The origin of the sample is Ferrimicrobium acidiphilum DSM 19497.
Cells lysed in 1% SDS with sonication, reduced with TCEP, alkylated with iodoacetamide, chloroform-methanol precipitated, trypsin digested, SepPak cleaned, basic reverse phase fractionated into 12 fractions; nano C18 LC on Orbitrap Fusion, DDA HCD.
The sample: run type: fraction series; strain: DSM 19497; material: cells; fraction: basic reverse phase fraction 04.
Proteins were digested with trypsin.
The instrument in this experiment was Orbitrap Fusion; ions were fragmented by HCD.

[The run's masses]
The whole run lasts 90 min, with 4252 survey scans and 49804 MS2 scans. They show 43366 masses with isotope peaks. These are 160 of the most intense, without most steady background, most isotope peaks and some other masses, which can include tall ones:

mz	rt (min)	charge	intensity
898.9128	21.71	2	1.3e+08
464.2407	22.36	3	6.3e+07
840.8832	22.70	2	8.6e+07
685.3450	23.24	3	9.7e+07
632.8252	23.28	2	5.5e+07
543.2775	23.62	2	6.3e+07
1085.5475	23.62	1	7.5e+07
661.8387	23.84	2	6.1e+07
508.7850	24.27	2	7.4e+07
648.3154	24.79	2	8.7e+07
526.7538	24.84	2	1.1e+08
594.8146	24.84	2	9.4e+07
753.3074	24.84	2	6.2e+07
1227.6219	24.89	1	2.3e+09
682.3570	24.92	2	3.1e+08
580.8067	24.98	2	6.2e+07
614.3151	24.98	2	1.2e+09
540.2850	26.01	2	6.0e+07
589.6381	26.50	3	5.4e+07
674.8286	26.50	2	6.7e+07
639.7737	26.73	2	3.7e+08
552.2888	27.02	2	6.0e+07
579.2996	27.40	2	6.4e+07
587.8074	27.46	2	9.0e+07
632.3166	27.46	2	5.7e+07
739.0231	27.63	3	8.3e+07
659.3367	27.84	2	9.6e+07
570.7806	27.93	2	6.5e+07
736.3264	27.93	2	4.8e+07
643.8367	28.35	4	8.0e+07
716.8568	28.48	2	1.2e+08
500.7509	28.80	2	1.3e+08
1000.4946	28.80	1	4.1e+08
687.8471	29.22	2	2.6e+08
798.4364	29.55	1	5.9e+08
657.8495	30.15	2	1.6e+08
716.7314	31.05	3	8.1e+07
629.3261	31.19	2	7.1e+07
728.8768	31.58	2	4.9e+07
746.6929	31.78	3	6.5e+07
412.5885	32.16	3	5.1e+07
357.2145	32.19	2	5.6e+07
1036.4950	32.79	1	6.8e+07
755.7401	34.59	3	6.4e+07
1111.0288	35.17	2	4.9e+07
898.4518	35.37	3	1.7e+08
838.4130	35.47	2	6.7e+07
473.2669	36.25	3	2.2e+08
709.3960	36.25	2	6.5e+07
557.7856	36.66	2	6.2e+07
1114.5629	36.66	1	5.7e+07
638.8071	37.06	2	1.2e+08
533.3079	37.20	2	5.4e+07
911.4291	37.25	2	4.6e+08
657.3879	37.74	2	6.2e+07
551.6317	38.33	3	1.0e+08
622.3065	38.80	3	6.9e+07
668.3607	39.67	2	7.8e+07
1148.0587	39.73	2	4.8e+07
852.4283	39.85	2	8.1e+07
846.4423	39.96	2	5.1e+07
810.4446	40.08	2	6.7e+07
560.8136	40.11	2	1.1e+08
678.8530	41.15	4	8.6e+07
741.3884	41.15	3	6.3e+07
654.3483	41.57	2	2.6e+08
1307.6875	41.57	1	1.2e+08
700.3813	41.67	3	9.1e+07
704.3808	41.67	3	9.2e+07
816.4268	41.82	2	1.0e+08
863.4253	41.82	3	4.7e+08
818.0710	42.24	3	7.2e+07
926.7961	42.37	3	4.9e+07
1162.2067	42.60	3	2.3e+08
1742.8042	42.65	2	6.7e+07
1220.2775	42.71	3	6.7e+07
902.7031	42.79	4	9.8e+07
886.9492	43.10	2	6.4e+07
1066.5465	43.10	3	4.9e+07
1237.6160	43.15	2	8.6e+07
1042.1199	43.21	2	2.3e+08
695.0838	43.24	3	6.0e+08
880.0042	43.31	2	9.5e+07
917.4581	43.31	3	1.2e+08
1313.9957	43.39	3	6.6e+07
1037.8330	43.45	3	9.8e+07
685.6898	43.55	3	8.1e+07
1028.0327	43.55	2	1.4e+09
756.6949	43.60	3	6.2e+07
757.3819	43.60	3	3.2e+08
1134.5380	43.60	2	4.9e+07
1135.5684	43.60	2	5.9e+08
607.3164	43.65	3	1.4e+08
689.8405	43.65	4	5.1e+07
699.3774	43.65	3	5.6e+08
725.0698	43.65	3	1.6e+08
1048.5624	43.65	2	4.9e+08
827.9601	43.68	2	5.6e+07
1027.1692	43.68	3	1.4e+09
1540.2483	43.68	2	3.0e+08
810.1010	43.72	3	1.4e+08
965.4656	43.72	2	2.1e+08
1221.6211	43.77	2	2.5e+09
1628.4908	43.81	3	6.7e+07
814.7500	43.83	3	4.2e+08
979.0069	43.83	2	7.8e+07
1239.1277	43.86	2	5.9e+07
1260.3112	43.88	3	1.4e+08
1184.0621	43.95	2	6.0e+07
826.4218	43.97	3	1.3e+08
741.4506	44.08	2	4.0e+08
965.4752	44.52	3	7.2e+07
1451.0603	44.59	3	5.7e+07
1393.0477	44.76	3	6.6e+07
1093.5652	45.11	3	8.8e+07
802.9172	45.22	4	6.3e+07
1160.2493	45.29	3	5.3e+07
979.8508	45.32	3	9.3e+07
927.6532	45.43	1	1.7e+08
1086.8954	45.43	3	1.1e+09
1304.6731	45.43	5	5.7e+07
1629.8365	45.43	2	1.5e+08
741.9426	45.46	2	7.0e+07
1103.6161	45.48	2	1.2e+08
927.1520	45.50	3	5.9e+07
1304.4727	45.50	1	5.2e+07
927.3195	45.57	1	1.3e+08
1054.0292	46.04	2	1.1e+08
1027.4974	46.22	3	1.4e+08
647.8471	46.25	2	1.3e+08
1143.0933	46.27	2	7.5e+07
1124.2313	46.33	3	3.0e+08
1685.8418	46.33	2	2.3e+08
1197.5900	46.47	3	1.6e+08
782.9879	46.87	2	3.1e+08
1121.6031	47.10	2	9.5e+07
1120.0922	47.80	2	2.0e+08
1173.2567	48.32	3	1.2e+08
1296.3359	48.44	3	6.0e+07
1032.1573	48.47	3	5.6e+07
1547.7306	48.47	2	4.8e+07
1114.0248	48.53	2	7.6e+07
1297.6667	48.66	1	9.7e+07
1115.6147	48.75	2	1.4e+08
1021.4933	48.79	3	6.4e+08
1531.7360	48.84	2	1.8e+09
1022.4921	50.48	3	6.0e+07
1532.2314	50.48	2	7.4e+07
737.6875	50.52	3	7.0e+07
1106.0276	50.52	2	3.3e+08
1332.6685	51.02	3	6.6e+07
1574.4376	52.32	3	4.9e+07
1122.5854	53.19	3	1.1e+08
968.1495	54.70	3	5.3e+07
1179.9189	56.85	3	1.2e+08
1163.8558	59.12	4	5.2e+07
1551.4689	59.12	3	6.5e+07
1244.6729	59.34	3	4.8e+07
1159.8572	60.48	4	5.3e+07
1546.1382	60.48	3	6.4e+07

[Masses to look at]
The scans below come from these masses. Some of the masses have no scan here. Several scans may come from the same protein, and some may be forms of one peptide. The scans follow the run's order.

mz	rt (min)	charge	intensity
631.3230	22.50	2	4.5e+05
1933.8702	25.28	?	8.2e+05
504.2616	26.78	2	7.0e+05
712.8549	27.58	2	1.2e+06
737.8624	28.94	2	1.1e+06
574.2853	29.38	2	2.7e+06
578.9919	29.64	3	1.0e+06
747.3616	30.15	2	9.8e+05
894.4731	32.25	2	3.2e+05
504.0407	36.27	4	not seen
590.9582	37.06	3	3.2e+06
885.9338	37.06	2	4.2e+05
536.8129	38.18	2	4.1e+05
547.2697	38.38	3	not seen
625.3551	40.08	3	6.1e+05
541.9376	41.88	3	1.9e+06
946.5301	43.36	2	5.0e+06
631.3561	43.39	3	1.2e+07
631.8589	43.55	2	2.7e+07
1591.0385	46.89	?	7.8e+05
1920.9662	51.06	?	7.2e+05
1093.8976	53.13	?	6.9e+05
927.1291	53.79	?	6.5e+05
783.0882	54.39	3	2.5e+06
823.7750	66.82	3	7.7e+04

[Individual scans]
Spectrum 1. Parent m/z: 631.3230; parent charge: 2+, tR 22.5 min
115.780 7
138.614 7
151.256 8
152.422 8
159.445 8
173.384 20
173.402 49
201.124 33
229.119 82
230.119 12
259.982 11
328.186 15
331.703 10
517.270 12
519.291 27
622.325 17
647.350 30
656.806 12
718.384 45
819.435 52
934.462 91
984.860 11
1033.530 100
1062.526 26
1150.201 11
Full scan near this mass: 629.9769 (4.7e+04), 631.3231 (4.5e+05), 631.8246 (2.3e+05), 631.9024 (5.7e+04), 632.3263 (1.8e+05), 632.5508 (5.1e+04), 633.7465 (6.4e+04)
Peaks accounted for: 519.291 = y5, 647.350 = y6 +Q, 718.384 = y7 +A, 819.435 = y8 +T, 934.462 = y9 +D, 1033.530 = y10 +V, 517.270 = y10(2+), 229.119 = b2 +VE, 328.186 = b3 +V, 201.124 = a2, 622.325 = prec-H2O(2+)
Sequence: VEVDTAQSGSLR (confident)
Source protein: Gamma-glutamylputrescine oxidoreductase (puuB2, A0A0D8FXG9)

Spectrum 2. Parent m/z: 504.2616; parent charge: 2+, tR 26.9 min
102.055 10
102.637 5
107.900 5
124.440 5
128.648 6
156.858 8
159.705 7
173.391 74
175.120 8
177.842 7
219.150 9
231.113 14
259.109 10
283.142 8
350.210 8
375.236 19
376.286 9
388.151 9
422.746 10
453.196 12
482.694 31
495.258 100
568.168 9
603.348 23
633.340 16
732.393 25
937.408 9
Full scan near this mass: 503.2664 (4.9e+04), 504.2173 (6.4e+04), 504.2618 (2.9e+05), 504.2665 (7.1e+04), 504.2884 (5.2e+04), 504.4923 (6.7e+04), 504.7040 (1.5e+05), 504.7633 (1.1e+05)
Peaks accounted for: 175.120 = y1 +R, 375.236 = y3 +VT, 603.348 = y5 +VE, 732.393 = y6 +E, 259.109 = b2-NH3, 388.151 = b3-NH3, 495.258 = prec-H2O(2+), 102.055 = imm E
Sequence: QFEVEVTR (probable)
Source protein: Prephenate dehydrogenase (FEAC_23620, A0A0D8FRH6)

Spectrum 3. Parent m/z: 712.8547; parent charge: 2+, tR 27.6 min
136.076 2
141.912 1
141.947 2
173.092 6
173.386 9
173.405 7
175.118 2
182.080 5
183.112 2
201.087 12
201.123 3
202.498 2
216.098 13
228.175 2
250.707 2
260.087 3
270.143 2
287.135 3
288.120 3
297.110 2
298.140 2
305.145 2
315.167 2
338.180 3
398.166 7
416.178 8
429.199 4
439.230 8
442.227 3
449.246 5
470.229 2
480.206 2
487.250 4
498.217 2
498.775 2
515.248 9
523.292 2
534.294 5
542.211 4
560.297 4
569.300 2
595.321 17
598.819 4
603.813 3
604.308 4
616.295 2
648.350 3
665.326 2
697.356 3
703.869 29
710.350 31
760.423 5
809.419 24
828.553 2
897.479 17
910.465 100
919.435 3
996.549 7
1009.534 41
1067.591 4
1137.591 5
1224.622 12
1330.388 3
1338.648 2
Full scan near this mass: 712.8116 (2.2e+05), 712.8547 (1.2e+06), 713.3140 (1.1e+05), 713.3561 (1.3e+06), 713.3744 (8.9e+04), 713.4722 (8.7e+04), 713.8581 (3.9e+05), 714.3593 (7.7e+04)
Peaks accounted for: 175.118 = y1 +R, 338.180 = y2 +Y, 439.230 = y3 +T, 595.321 = y5 +GV, 710.350 = y6 +D, 809.419 = y7 +V, 910.465 = y8 +T, 1009.534 = y9 +V, 1137.591 = y10 +Q, 569.300 = y10(2+), 1224.622 = y11 +S, 201.087 = b2 +AE, 288.120 = b3 +S, 416.178 = b4 +Q, 515.248 = b5 +V, 616.295 = b6 +T, 560.297 = y10-H2O(2+), 603.813 = y11-H2O(2+), 604.308 = y11-NH3(2+), 398.166 = b4-H2O, 498.217 = b5-NH3, 697.356 = b7-H2O, 173.092 = a2, 487.250 = a5, 183.112 = int VT-H2O, 201.123 = int VT, 216.098 = int SQ, 315.167 = int SQV, 136.076 = imm Y
Sequence: AESQVTVDGVTYR (confident)
Source protein: ATPase family associated with various cellular activities (AAA) (FEAC_03280, A0A0D8FXS8)

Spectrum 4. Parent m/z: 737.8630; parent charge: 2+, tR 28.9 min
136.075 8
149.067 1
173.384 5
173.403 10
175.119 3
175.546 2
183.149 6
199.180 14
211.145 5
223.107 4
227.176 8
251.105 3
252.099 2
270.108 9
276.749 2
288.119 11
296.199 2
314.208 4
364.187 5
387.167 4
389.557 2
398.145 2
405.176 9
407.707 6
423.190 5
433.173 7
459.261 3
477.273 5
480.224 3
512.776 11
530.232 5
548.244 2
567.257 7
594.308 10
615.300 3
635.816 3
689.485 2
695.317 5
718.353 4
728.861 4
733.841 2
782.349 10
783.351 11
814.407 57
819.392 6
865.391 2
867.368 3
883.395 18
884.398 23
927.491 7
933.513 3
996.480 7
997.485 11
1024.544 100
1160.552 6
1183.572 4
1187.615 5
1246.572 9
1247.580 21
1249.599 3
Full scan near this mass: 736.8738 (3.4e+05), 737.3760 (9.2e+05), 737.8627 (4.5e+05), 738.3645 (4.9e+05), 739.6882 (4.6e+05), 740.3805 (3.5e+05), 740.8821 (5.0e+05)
Peaks accounted for: 175.119 = y1 +R, 814.407 = y7, 407.707 = y7(2+), 927.491 = y8 +L, 1024.544 = y9 +P, 512.776 = y9(2+), 1187.615 = y10 +Y, 594.308 = y10(2+), 288.119 = b3 +EGT, 270.108 = b3-H2O, 433.173 = b4-H2O, 530.232 = b5-H2O, 728.861 = prec-H2O(2+), 183.149 = int PL-CO, 211.145 = int PL, 136.075 = imm Y
Sequence: EGTYPLPEAQVDR (probable)
Source protein: ATPase family associated with various cellular activities (AAA) (FEAC_03280, A0A0D8FXS8)

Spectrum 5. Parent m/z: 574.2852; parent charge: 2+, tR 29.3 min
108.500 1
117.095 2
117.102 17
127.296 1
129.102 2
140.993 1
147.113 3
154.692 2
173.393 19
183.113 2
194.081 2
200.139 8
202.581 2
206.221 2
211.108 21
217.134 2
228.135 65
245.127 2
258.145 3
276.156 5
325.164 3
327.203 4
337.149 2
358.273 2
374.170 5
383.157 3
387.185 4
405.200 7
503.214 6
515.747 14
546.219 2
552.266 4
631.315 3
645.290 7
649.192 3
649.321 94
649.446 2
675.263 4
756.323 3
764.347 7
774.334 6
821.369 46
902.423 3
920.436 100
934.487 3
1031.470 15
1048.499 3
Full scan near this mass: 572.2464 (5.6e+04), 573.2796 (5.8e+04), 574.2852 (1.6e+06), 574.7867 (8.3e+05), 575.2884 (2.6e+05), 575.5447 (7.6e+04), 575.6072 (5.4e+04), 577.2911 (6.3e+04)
Peaks accounted for: 147.113 = y1 +K, 276.156 = y2 +E, 405.200 = y3 +E, 552.266 = y4 +F, 649.321 = y5 +P, 325.164 = y5(2+), 764.347 = y6 +D, 821.369 = y7 +G, 920.436 = y8 +V, 1048.499 = y9 +Q, 228.135 = b2 +VQ, 327.203 = b3 +V, 129.102 = y1-H2O, 258.145 = y2-H2O, 387.185 = y3-H2O, 631.315 = y5-H2O, 902.423 = y8-H2O, 1031.470 = y9-NH3, 515.747 = y9-H2O(2+), 211.108 = b2-NH3, 200.139 = a2, 217.134 = int PF-CO, 245.127 = int PF, 374.170 = int PFE, 503.214 = int PFEE
Sequence: VQVGDPFEEK (confident)
Source protein: Phosphoribosylformylglycinamidine synthase subunit PurL (purL, A0A0D8FVE9)

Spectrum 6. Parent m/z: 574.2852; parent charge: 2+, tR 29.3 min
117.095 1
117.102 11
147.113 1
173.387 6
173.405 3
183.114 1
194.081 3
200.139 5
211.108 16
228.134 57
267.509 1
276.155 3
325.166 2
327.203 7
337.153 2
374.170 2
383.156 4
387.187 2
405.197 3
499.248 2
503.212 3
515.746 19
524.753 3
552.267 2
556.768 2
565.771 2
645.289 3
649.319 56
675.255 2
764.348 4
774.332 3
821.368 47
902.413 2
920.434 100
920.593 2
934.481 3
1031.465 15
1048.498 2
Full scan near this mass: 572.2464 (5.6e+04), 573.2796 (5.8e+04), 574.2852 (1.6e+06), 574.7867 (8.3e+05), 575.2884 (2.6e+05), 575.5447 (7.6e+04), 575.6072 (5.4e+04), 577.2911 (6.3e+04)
Same precursor as scan 5 and at about the same time. Recurring here: that scan's y3, y4, y5, y5(2+), y6, y7, y8 and y9.
Peaks accounted for: 147.113 = y1 +K, 276.155 = y2 +E, 405.197 = y3 +E, 552.267 = y4 +F, 649.319 = y5 +P, 325.166 = y5(2+), 764.348 = y6 +D, 821.368 = y7 +G, 920.434 = y8 +V, 1048.498 = y9 +Q, 524.753 = y9(2+), 228.134 = b2 +VQ, 327.203 = b3 +V, 499.248 = b5 +GD, 387.187 = y3-H2O, 1031.465 = y9-NH3, 515.746 = y9-H2O(2+), 211.108 = b2-NH3, 200.139 = a2, 565.771 = prec-NH3(2+), 374.170 = int PFE, 503.212 = int PFEE
Sequence: VQVGDPFEEK (confident)
Source protein: Phosphoribosylformylglycinamidine synthase subunit PurL (purL, A0A0D8FVE9)

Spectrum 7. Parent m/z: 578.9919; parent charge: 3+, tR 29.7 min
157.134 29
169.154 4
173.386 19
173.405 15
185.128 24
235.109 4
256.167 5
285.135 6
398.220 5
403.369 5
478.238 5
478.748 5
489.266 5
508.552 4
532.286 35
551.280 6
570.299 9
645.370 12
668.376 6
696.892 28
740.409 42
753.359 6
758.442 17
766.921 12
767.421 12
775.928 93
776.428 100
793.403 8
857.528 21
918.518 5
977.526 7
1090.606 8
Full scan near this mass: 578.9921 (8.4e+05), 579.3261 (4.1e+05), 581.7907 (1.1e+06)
Peaks accounted for: 532.286 = y6, 645.370 = y7 +L, 857.528 = y9 +VL, 668.376 = y14(2+), 696.892 = y15(2+) +G, 740.409 = y16(2+) +S, 775.928 = y17(2+) +A, 185.128 = b2 +AL, 256.167 = b3 +A, 977.526 = b11, 489.266 = b11(2+), 1090.606 = b12 +L, 766.921 = y17-H2O(2+), 767.421 = y17-NH3(2+), 157.134 = a2, 776.428 = y17(2+) iso1
Sequence: ALASGAGNHVVLLGAATGR (probable)
Source protein: Phosphoribosylformylglycinamidine synthase subunit PurL (purL, A0A0D8FVE9)

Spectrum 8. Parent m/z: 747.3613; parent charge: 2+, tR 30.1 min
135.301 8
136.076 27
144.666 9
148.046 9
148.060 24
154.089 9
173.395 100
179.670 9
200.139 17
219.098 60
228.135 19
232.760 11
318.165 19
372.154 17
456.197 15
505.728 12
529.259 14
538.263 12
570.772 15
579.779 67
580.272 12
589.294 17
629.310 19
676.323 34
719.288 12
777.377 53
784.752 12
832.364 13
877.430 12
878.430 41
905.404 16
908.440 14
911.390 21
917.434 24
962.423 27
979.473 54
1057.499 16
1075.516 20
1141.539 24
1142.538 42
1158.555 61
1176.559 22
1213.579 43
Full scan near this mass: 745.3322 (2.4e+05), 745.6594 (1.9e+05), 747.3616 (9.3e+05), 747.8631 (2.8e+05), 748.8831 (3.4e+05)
Peaks accounted for: 148.060 = y1 +E, 219.098 = y2 +A, 318.165 = y3 +V, 228.135 = b2 +QV, 905.404 = b9, 962.423 = b10 +G, 1075.516 = b11 +I, 1176.559 = b12 +T, 1057.499 = b11-H2O, 1158.555 = b12-H2O, 200.139 = a2
Sequence: QVVGTADSM(+15.99)GITVAE (confident)
Source protein: Large ribosomal subunit protein uL11 (rplK, A0A0D8FX04)

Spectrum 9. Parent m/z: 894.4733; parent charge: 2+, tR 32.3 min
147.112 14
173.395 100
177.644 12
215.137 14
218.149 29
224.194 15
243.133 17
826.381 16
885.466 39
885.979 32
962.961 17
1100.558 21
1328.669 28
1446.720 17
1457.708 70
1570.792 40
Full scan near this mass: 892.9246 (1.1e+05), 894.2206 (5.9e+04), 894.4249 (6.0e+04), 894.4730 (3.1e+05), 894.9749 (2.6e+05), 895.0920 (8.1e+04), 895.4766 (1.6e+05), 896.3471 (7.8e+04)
Peaks accounted for: 147.112 = y1 +K, 218.149 = y2 +A, 243.133 = b2 +EL, 1100.558 = b10, 1328.669 = b12 +VE, 1457.708 = b13 +E, 1570.792 = b14 +I, 215.137 = a2, 885.466 = prec-H2O(2+)
Sequence: ELVGTVTRDQ(+0.98)VEEIAK (likely)
Source protein: Large ribosomal subunit protein uL11 (rplK, A0A0D8FX04), if the peptide is right

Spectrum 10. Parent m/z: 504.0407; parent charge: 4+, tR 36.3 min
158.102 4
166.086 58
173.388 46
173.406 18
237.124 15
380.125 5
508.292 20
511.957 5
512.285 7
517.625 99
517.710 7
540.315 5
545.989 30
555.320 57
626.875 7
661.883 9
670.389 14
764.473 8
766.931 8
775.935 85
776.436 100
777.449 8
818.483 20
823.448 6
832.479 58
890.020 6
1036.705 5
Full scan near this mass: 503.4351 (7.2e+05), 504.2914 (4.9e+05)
Peaks accounted for: 166.086 = y1 +F, 237.124 = y2 +A, 764.473 = b8, 626.875 = b12(2+), 670.389 = b13(2+) +S, 775.935 = b15(2+) +PN, 517.625 = b15(3+), 832.479 = b16(2+) +L, 555.320 = b16(3+), 661.883 = b13-NH3(2+), 766.931 = b15-H2O(2+), 776.436 = b15(2+) iso1
Sequence: LRPAVGGIIHTHSPNLLAF (probable)
Source protein: L-ribulose-5-phosphate 4-epimerase UlaF (ulaF, A0A0D8FSC0)

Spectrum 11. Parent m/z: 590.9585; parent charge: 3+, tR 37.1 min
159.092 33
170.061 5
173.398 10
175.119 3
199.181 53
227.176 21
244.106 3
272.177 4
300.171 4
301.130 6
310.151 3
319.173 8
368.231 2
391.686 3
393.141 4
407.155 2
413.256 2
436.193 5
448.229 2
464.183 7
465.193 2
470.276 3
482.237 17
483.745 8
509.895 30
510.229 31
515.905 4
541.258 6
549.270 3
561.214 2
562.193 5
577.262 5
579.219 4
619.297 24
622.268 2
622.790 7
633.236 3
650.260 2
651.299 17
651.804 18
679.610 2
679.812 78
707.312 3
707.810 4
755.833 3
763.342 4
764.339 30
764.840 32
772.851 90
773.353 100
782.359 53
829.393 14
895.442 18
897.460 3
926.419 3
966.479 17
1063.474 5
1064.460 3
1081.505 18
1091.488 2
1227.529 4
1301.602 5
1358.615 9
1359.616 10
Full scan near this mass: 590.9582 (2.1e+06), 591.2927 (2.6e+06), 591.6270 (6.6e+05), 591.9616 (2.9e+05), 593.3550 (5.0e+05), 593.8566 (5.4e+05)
Peaks accounted for: 175.119 = y1 +R, 319.173 = y3 +GS, 482.237 = y4 +Y, 619.297 = y5 +H, 310.151 = y5(2+), 782.359 = y6 +Y, 391.686 = y6(2+), 895.442 = y7 +I, 448.229 = y7(2+), 966.479 = y8 +A, 483.745 = y8(2+), 1081.505 = y9 +D, 541.258 = y9(2+), 622.790 = y10(2+) +Y, 1301.602 = y11 +G, 651.299 = y11(2+), 1358.615 = y12 +G, 679.812 = y12(2+), 772.851 = y13(2+) +W, 829.393 = y14(2+) +L, 227.176 = b2 +IL, 413.256 = b3 +W, 470.276 = b4 +G, 199.181 = a2, 244.106 = int WG, 272.177 = int LW-CO, 300.171 = int LW, 301.130 = int YH, 393.141 = int GGYD, 407.155 = int GYDA, 159.092 = imm W, 651.804 = y11(2+) iso1, 773.353 = y13(2+) iso1, 1359.616 = y12 iso1
Sequence: ILWGGYDAIYHYGSR (confident)
Source protein: Gamma-glutamylputrescine oxidoreductase (puuB2, A0A0D8FXG9)

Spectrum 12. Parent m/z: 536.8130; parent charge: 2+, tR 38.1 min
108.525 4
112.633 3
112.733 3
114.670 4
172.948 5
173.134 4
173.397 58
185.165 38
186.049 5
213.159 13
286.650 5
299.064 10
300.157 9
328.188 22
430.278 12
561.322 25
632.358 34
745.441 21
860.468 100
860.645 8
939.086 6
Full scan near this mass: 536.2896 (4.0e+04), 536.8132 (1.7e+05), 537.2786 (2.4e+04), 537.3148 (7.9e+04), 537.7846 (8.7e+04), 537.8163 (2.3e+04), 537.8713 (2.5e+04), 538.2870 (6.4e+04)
Peaks accounted for: 430.278 = y4, 561.322 = y5 +M, 632.358 = y6 +A, 745.441 = y7 +L, 860.468 = y8 +D, 213.159 = b2 +LV, 328.188 = b3 +D, 185.165 = a2, 300.157 = int DLA
Sequence: LVDLAMVVGR (confident)
Source protein: Glyceraldehyde-3-phosphate dehydrogenase 2 (gap2, A0A0D8FX59)

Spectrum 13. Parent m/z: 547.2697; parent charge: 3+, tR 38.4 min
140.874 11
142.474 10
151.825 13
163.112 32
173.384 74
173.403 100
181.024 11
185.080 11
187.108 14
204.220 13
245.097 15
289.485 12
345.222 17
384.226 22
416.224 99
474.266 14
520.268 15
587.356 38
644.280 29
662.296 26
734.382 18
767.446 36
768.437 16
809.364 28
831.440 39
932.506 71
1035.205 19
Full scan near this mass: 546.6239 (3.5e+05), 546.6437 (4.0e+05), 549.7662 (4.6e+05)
Peaks accounted for: 345.222 = y3 +GIR, 474.266 = y4 +E, 587.356 = y5 +L, 734.382 = y6 +M(+15.99), 831.440 = y7 +P, 416.224 = y7(2+), 662.296 = b5, 809.364 = b6 +F, 767.446 = y7-CH4SO, 384.226 = y7-CH4SO(2+), 644.280 = b5-H2O
Sequence: HFFETFPM(+15.99)LEGIR (confident)
Source protein: Gamma-glutamylputrescine oxidoreductase (puuB2, A0A0D8FXG9)

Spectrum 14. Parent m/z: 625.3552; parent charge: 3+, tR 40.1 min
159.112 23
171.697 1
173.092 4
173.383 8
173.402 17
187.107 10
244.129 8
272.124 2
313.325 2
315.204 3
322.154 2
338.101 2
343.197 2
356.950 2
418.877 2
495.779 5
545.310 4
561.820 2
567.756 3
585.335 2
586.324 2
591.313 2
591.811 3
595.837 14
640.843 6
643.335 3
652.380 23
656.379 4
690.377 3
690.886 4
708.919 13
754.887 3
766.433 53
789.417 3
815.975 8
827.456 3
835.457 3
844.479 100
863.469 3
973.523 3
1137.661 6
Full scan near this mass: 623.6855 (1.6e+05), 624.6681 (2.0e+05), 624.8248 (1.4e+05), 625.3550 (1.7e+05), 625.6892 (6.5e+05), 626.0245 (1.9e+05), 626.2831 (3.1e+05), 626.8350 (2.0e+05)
Peaks accounted for: 495.779 = y8(2+), 545.310 = y9(2+) +V, 595.837 = y10(2+) +T, 652.380 = y11(2+) +L, 708.919 = y12(2+) +I, 766.433 = y13(2+) +D, 815.975 = y14(2+) +V, 844.479 = y15(2+) +G, 187.107 = b2 +SV, 244.129 = b3 +G, 343.197 = b4 +V, 973.523 = y8-NH3, 159.112 = a2, 315.204 = a4, 272.124 = int GVD
Sequence: SVGVDILTVGQYLRPTR (confident)
Source protein: Multifunctional fusion protein (lipA, A0A0D8FYI3)

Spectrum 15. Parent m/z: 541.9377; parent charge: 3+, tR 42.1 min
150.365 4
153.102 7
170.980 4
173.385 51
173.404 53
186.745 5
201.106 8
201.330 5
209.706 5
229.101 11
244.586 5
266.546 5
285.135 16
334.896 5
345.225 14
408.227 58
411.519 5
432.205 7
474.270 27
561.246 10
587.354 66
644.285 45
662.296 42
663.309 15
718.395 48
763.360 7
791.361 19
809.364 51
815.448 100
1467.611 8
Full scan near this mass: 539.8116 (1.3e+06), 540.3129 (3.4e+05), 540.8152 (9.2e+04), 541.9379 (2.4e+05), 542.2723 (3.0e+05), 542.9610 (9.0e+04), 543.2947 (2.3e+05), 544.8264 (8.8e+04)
Against scan 13, the neutral mass is about 16.00 Da lighter. Shared peaks include scan 13's b5, b6, y3, y4 and y5. Shifted by that mass, divided by the ion's charge: that scan's y6 to 718.395, y7 to 815.448, y7(2+) to 408.227.
Peaks accounted for: 345.225 = y3 +GIR, 474.270 = y4 +E, 587.354 = y5 +L, 718.395 = y6 +M, 815.448 = y7 +P, 408.227 = y7(2+), 285.135 = b2 +HF, 432.205 = b3 +F, 561.246 = b4 +E, 662.296 = b5 +T, 809.364 = b6 +F, 644.285 = b5-H2O, 791.361 = b6-H2O, 201.106 = int PM-CO, 229.101 = int PM
Sequence: HFFETFPMLEGIR (confident)
Source protein: Gamma-glutamylputrescine oxidoreductase (puuB2, A0A0D8FXG9)

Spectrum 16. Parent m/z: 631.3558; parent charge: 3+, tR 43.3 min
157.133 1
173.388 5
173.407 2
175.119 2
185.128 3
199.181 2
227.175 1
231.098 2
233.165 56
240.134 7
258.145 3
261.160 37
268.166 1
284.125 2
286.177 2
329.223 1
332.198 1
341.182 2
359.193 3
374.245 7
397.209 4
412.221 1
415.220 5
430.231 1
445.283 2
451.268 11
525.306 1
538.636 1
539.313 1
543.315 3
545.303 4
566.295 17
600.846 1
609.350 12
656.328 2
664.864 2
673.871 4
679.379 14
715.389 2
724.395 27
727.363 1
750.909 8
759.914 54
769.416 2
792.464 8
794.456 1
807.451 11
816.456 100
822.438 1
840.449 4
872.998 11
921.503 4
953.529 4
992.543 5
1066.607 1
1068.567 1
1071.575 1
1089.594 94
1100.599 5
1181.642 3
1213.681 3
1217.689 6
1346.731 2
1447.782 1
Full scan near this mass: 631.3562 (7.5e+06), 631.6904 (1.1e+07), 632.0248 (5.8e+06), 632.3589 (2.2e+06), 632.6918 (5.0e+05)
Peaks accounted for: 175.119 = y1 +R, 451.268 = y3 +YL, 566.295 = y4 +D, 679.379 = y5 +L, 792.464 = y6 +L, 921.503 = y7 +E, 992.543 = y8 +A, 1089.594 = y9 +P, 545.303 = y9(2+), 1217.689 = y10 +K, 609.350 = y10(2+), 1346.731 = y11 +E, 673.871 = y11(2+), 1447.782 = y12 +T, 724.395 = y12(2+), 759.914 = y13(2+) +A, 816.456 = y14(2+) +L, 872.998 = y15(2+) +L, 261.160 = b2 +FL, 374.245 = b3 +L, 445.283 = b4 +A, 1100.599 = b10, 1213.681 = b11 +L, 664.864 = y11-H2O(2+), 715.389 = y12-H2O(2+), 750.909 = y13-H2O(2+), 807.451 = y14-H2O(2+), 233.165 = a2, 157.133 = int LA-CO, 185.128 = int LA, 199.181 = int LL-CO, 227.175 = int LL, 231.098 = int TE, 240.134 = int EK-H2O, 258.145 = int EK, 268.166 = int LAT-H2O, 286.177 = int LAT, 341.182 = int TEK-H2O, 359.193 = int TEK, 415.220 = int LATE, 430.231 = int ATEK
Sequence: FLLATEKPAELLDYLR (confident)
Source protein: Phosphoribosylformylglycinamidine synthase subunit PurL (purL, A0A0D8FVE9)

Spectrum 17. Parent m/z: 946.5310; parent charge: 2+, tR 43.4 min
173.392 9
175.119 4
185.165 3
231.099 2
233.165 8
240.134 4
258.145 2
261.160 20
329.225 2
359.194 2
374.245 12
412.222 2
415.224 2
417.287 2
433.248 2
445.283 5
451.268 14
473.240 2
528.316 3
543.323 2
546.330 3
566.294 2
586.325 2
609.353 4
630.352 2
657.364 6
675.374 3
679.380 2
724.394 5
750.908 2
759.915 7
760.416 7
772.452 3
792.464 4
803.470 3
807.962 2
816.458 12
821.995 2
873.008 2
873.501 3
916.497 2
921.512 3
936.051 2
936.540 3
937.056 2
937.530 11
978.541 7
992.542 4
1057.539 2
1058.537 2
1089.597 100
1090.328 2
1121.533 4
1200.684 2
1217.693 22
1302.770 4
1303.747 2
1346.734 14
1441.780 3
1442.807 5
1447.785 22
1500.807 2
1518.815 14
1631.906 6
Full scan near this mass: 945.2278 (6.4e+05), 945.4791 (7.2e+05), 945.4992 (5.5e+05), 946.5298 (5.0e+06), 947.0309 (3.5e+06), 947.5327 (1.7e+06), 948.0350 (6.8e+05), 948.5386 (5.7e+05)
Same neutral mass as scan 16, in a different charge state and at about the same time. Shared peaks include scan 16's y9, y10, y10(2+), y11, y12, y12(2+), y13(2+) and y14(2+).
Peaks accounted for: 175.119 = y1 +R, 451.268 = y3 +YL, 566.294 = y4 +D, 679.380 = y5 +L, 792.464 = y6 +L, 921.512 = y7 +E, 992.542 = y8 +A, 1089.597 = y9 +P, 1217.693 = y10 +K, 609.353 = y10(2+), 1346.734 = y11 +E, 1447.785 = y12 +T, 724.394 = y12(2+), 1518.815 = y13 +A, 759.915 = y13(2+), 1631.906 = y14 +L, 816.458 = y14(2+), 261.160 = b2 +FL, 374.245 = b3 +L, 445.283 = b4 +A, 546.330 = b5 +T, 675.374 = b6 +E, 803.470 = b7 +K, 1500.807 = y13-H2O, 750.908 = y13-H2O(2+), 528.316 = b5-H2O, 657.364 = b6-H2O, 233.165 = a2, 417.287 = a4, 937.530 = prec-H2O(2+), 231.099 = int TE, 240.134 = int EK-H2O, 258.145 = int EK, 359.194 = int TEK, 760.416 = y13(2+) iso1
Sequence: FLLATEKPAELLDYLR (confident)
Source protein: Phosphoribosylformylglycinamidine synthase subunit PurL (purL, A0A0D8FVE9)

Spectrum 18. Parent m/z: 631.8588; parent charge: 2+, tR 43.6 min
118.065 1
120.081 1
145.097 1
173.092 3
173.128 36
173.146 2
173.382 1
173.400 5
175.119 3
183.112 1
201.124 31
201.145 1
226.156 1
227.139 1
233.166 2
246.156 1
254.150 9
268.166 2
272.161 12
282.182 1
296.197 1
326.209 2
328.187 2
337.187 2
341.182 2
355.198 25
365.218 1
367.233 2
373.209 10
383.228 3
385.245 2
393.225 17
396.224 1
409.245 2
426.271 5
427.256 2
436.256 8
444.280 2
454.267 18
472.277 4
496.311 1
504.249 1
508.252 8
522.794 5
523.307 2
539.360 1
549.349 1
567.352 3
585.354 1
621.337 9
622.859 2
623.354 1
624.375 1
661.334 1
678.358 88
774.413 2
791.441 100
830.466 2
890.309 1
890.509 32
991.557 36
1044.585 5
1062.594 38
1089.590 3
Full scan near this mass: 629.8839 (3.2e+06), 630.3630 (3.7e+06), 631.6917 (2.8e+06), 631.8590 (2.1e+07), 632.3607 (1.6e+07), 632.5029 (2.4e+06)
Peaks accounted for: 175.119 = y1 +R, 246.156 = y2 +A, 393.225 = y3 +F, 508.252 = y4 +D, 621.337 = y5 +L, 678.358 = y6 +G, 791.441 = y7 +L, 396.224 = y7(2+), 890.509 = y8 +V, 991.557 = y9 +T, 1062.594 = y10 +A, 201.124 = b2 +SL, 272.161 = b3 +A, 373.209 = b4 +T, 472.277 = b5 +V, 661.334 = y6-NH3, 774.413 = y7-NH3, 1044.585 = y10-H2O, 522.794 = y10-H2O(2+), 183.112 = b2-H2O, 254.150 = b3-H2O, 355.198 = b4-H2O, 454.267 = b5-H2O, 567.352 = b6-H2O, 624.375 = b7-H2O, 173.128 = a2, 444.280 = a5, 622.859 = prec-H2O(2+), 145.097 = int AT-CO, 173.092 = int AT, 385.245 = int LATV, 120.081 = imm F
Sequence: SLATVLGLDFAR (confident)
Source protein: ATPase family associated with various cellular activities (AAA) (FEAC_03280, A0A0D8FXS8)

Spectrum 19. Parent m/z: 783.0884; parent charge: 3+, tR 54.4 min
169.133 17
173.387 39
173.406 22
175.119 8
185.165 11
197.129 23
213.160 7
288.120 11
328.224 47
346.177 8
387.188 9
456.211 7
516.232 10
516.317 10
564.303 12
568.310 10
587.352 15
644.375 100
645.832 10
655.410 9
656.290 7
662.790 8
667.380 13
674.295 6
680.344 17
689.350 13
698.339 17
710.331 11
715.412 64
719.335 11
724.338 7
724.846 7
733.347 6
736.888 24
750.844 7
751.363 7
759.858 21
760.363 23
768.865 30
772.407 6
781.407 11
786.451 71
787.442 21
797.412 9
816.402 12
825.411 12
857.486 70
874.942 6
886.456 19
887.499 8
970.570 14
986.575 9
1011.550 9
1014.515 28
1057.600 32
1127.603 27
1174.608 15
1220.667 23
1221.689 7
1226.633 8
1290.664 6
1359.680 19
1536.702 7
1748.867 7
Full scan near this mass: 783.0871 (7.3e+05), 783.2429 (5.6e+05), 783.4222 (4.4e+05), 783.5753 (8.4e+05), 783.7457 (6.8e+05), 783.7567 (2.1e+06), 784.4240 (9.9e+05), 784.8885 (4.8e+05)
Peaks accounted for: 175.119 = y1 +R, 516.317 = y4 +EIV, 587.352 = y5 +A, 644.375 = y6 +G, 715.412 = y7 +A, 786.451 = y8 +A, 857.486 = y9 +A, 970.570 = y10 +L, 1057.600 = y11 +S, 1220.667 = y12 +Y, 667.380 = y13(2+) +I, 288.120 = b3 +TAD, 387.188 = b4 +V, 516.232 = b5 +E, 674.295 = b7 +GT, 886.456 = b9 +LV, 1014.515 = b10 +Q, 1127.603 = b11 +I, 1290.664 = b12 +Y, 656.290 = b7-H2O, 1359.680 = b13-H2O, 185.165 = int LV-CO, 213.160 = int LV
Sequence: TADVEGTLVQIYSLAAAGAEIVR (confident)
Source protein: 4-hydroxy-3-methylbut-2-en-1-yl diphosphate synthase (flavodoxin) (ispG, A0A0D8FYI6)

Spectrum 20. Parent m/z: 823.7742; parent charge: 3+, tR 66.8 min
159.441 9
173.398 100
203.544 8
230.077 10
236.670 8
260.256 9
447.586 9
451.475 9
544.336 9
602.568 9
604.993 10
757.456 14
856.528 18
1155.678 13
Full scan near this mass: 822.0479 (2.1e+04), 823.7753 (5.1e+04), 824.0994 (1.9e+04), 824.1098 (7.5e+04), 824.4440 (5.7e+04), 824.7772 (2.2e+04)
Peaks accounted for: 757.456 = y8, 856.528 = y9 +V, 1155.678 = y12 +AEV, 230.077 = b2 +DN
Sequence: DNLTDLEITDAIAEVVNVIGGVAK (possible)
Source protein: Chemotaxis phosphatase CheX-like domain-containing protein (FEAC_12450, A0A0D8FUY2), if the peptide is right

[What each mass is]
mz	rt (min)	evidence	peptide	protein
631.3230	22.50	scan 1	VEVDTAQSGSLR	puuB2
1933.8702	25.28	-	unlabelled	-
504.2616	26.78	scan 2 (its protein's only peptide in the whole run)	QFEVEVTR	Prephenate dehydrogenase (A0A0D8FRH6) (rests on one peptide)
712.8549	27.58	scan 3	AESQVTVDGVTYR	ATPase family associated with various cellular activities (AAA) (A0A0D8FXS8)
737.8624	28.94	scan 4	EGTYPLPEAQVDR	ATPase family associated with various cellular activities (AAA) (A0A0D8FXS8)
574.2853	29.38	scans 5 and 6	VQVGDPFEEK	purL
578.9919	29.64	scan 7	ALASGAGNHVVLLGAATGR	purL
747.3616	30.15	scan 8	QVVGTADSM(+15.99)GITVAE	rplK
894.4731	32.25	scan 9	ELVGTVTRDQ(+0.98)VEEIAK (uncertain)	rplK, if the peptide is right
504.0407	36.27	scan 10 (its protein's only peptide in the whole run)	LRPAVGGIIHTHSPNLLAF	ulaF (rests on one peptide)
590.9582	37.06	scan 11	ILWGGYDAIYHYGSR	puuB2
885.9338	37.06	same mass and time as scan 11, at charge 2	ILWGGYDAIYHYGSR	puuB2
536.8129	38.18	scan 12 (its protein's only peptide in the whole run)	LVDLAMVVGR	gap2 (rests on one peptide)
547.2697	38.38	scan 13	HFFETFPM(+15.99)LEGIR	puuB2
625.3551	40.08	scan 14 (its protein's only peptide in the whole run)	SVGVDILTVGQYLRPTR	lipA (rests on one peptide)
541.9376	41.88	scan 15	HFFETFPMLEGIR	puuB2
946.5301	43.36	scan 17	FLLATEKPAELLDYLR	purL
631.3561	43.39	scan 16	FLLATEKPAELLDYLR	purL
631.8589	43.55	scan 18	SLATVLGLDFAR	ATPase family associated with various cellular activities (AAA) (A0A0D8FXS8)
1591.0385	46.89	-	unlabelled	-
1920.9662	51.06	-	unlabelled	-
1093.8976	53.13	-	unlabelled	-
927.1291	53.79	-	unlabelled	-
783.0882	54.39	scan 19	TADVEGTLVQIYSLAAAGAEIVR	ispG
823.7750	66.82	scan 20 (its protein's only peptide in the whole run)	DNLTDLEITDAIAEVVNVIGGVAK (uncertain)	Chemotaxis phosphatase CheX-like domain-containing protein (A0A0D8FUY2), if the peptide is right (rests on one peptide)

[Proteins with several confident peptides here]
- Scans 1, 11, 13 and 15: 3 peptides of Gamma-glutamylputrescine oxidoreductase (puuB2, A0A0D8FXG9). These scans cover residues 230-241, 310-324 and 342-354 of its 469 residues.
- Scans 3, 4 and 18: 3 peptides of ATPase family associated with various cellular activities (AAA) (FEAC_03280, A0A0D8FXS8). These scans cover residues 59-70, 128-140 and 157-169 of its 325 residues.
- Scans 5, 6, 7, 16 and 17: 3 peptides of Phosphoribosylformylglycinamidine synthase subunit PurL (purL, A0A0D8FVE9). These scans cover residues 190-208, 233-242 and 677-692 of its 724 residues.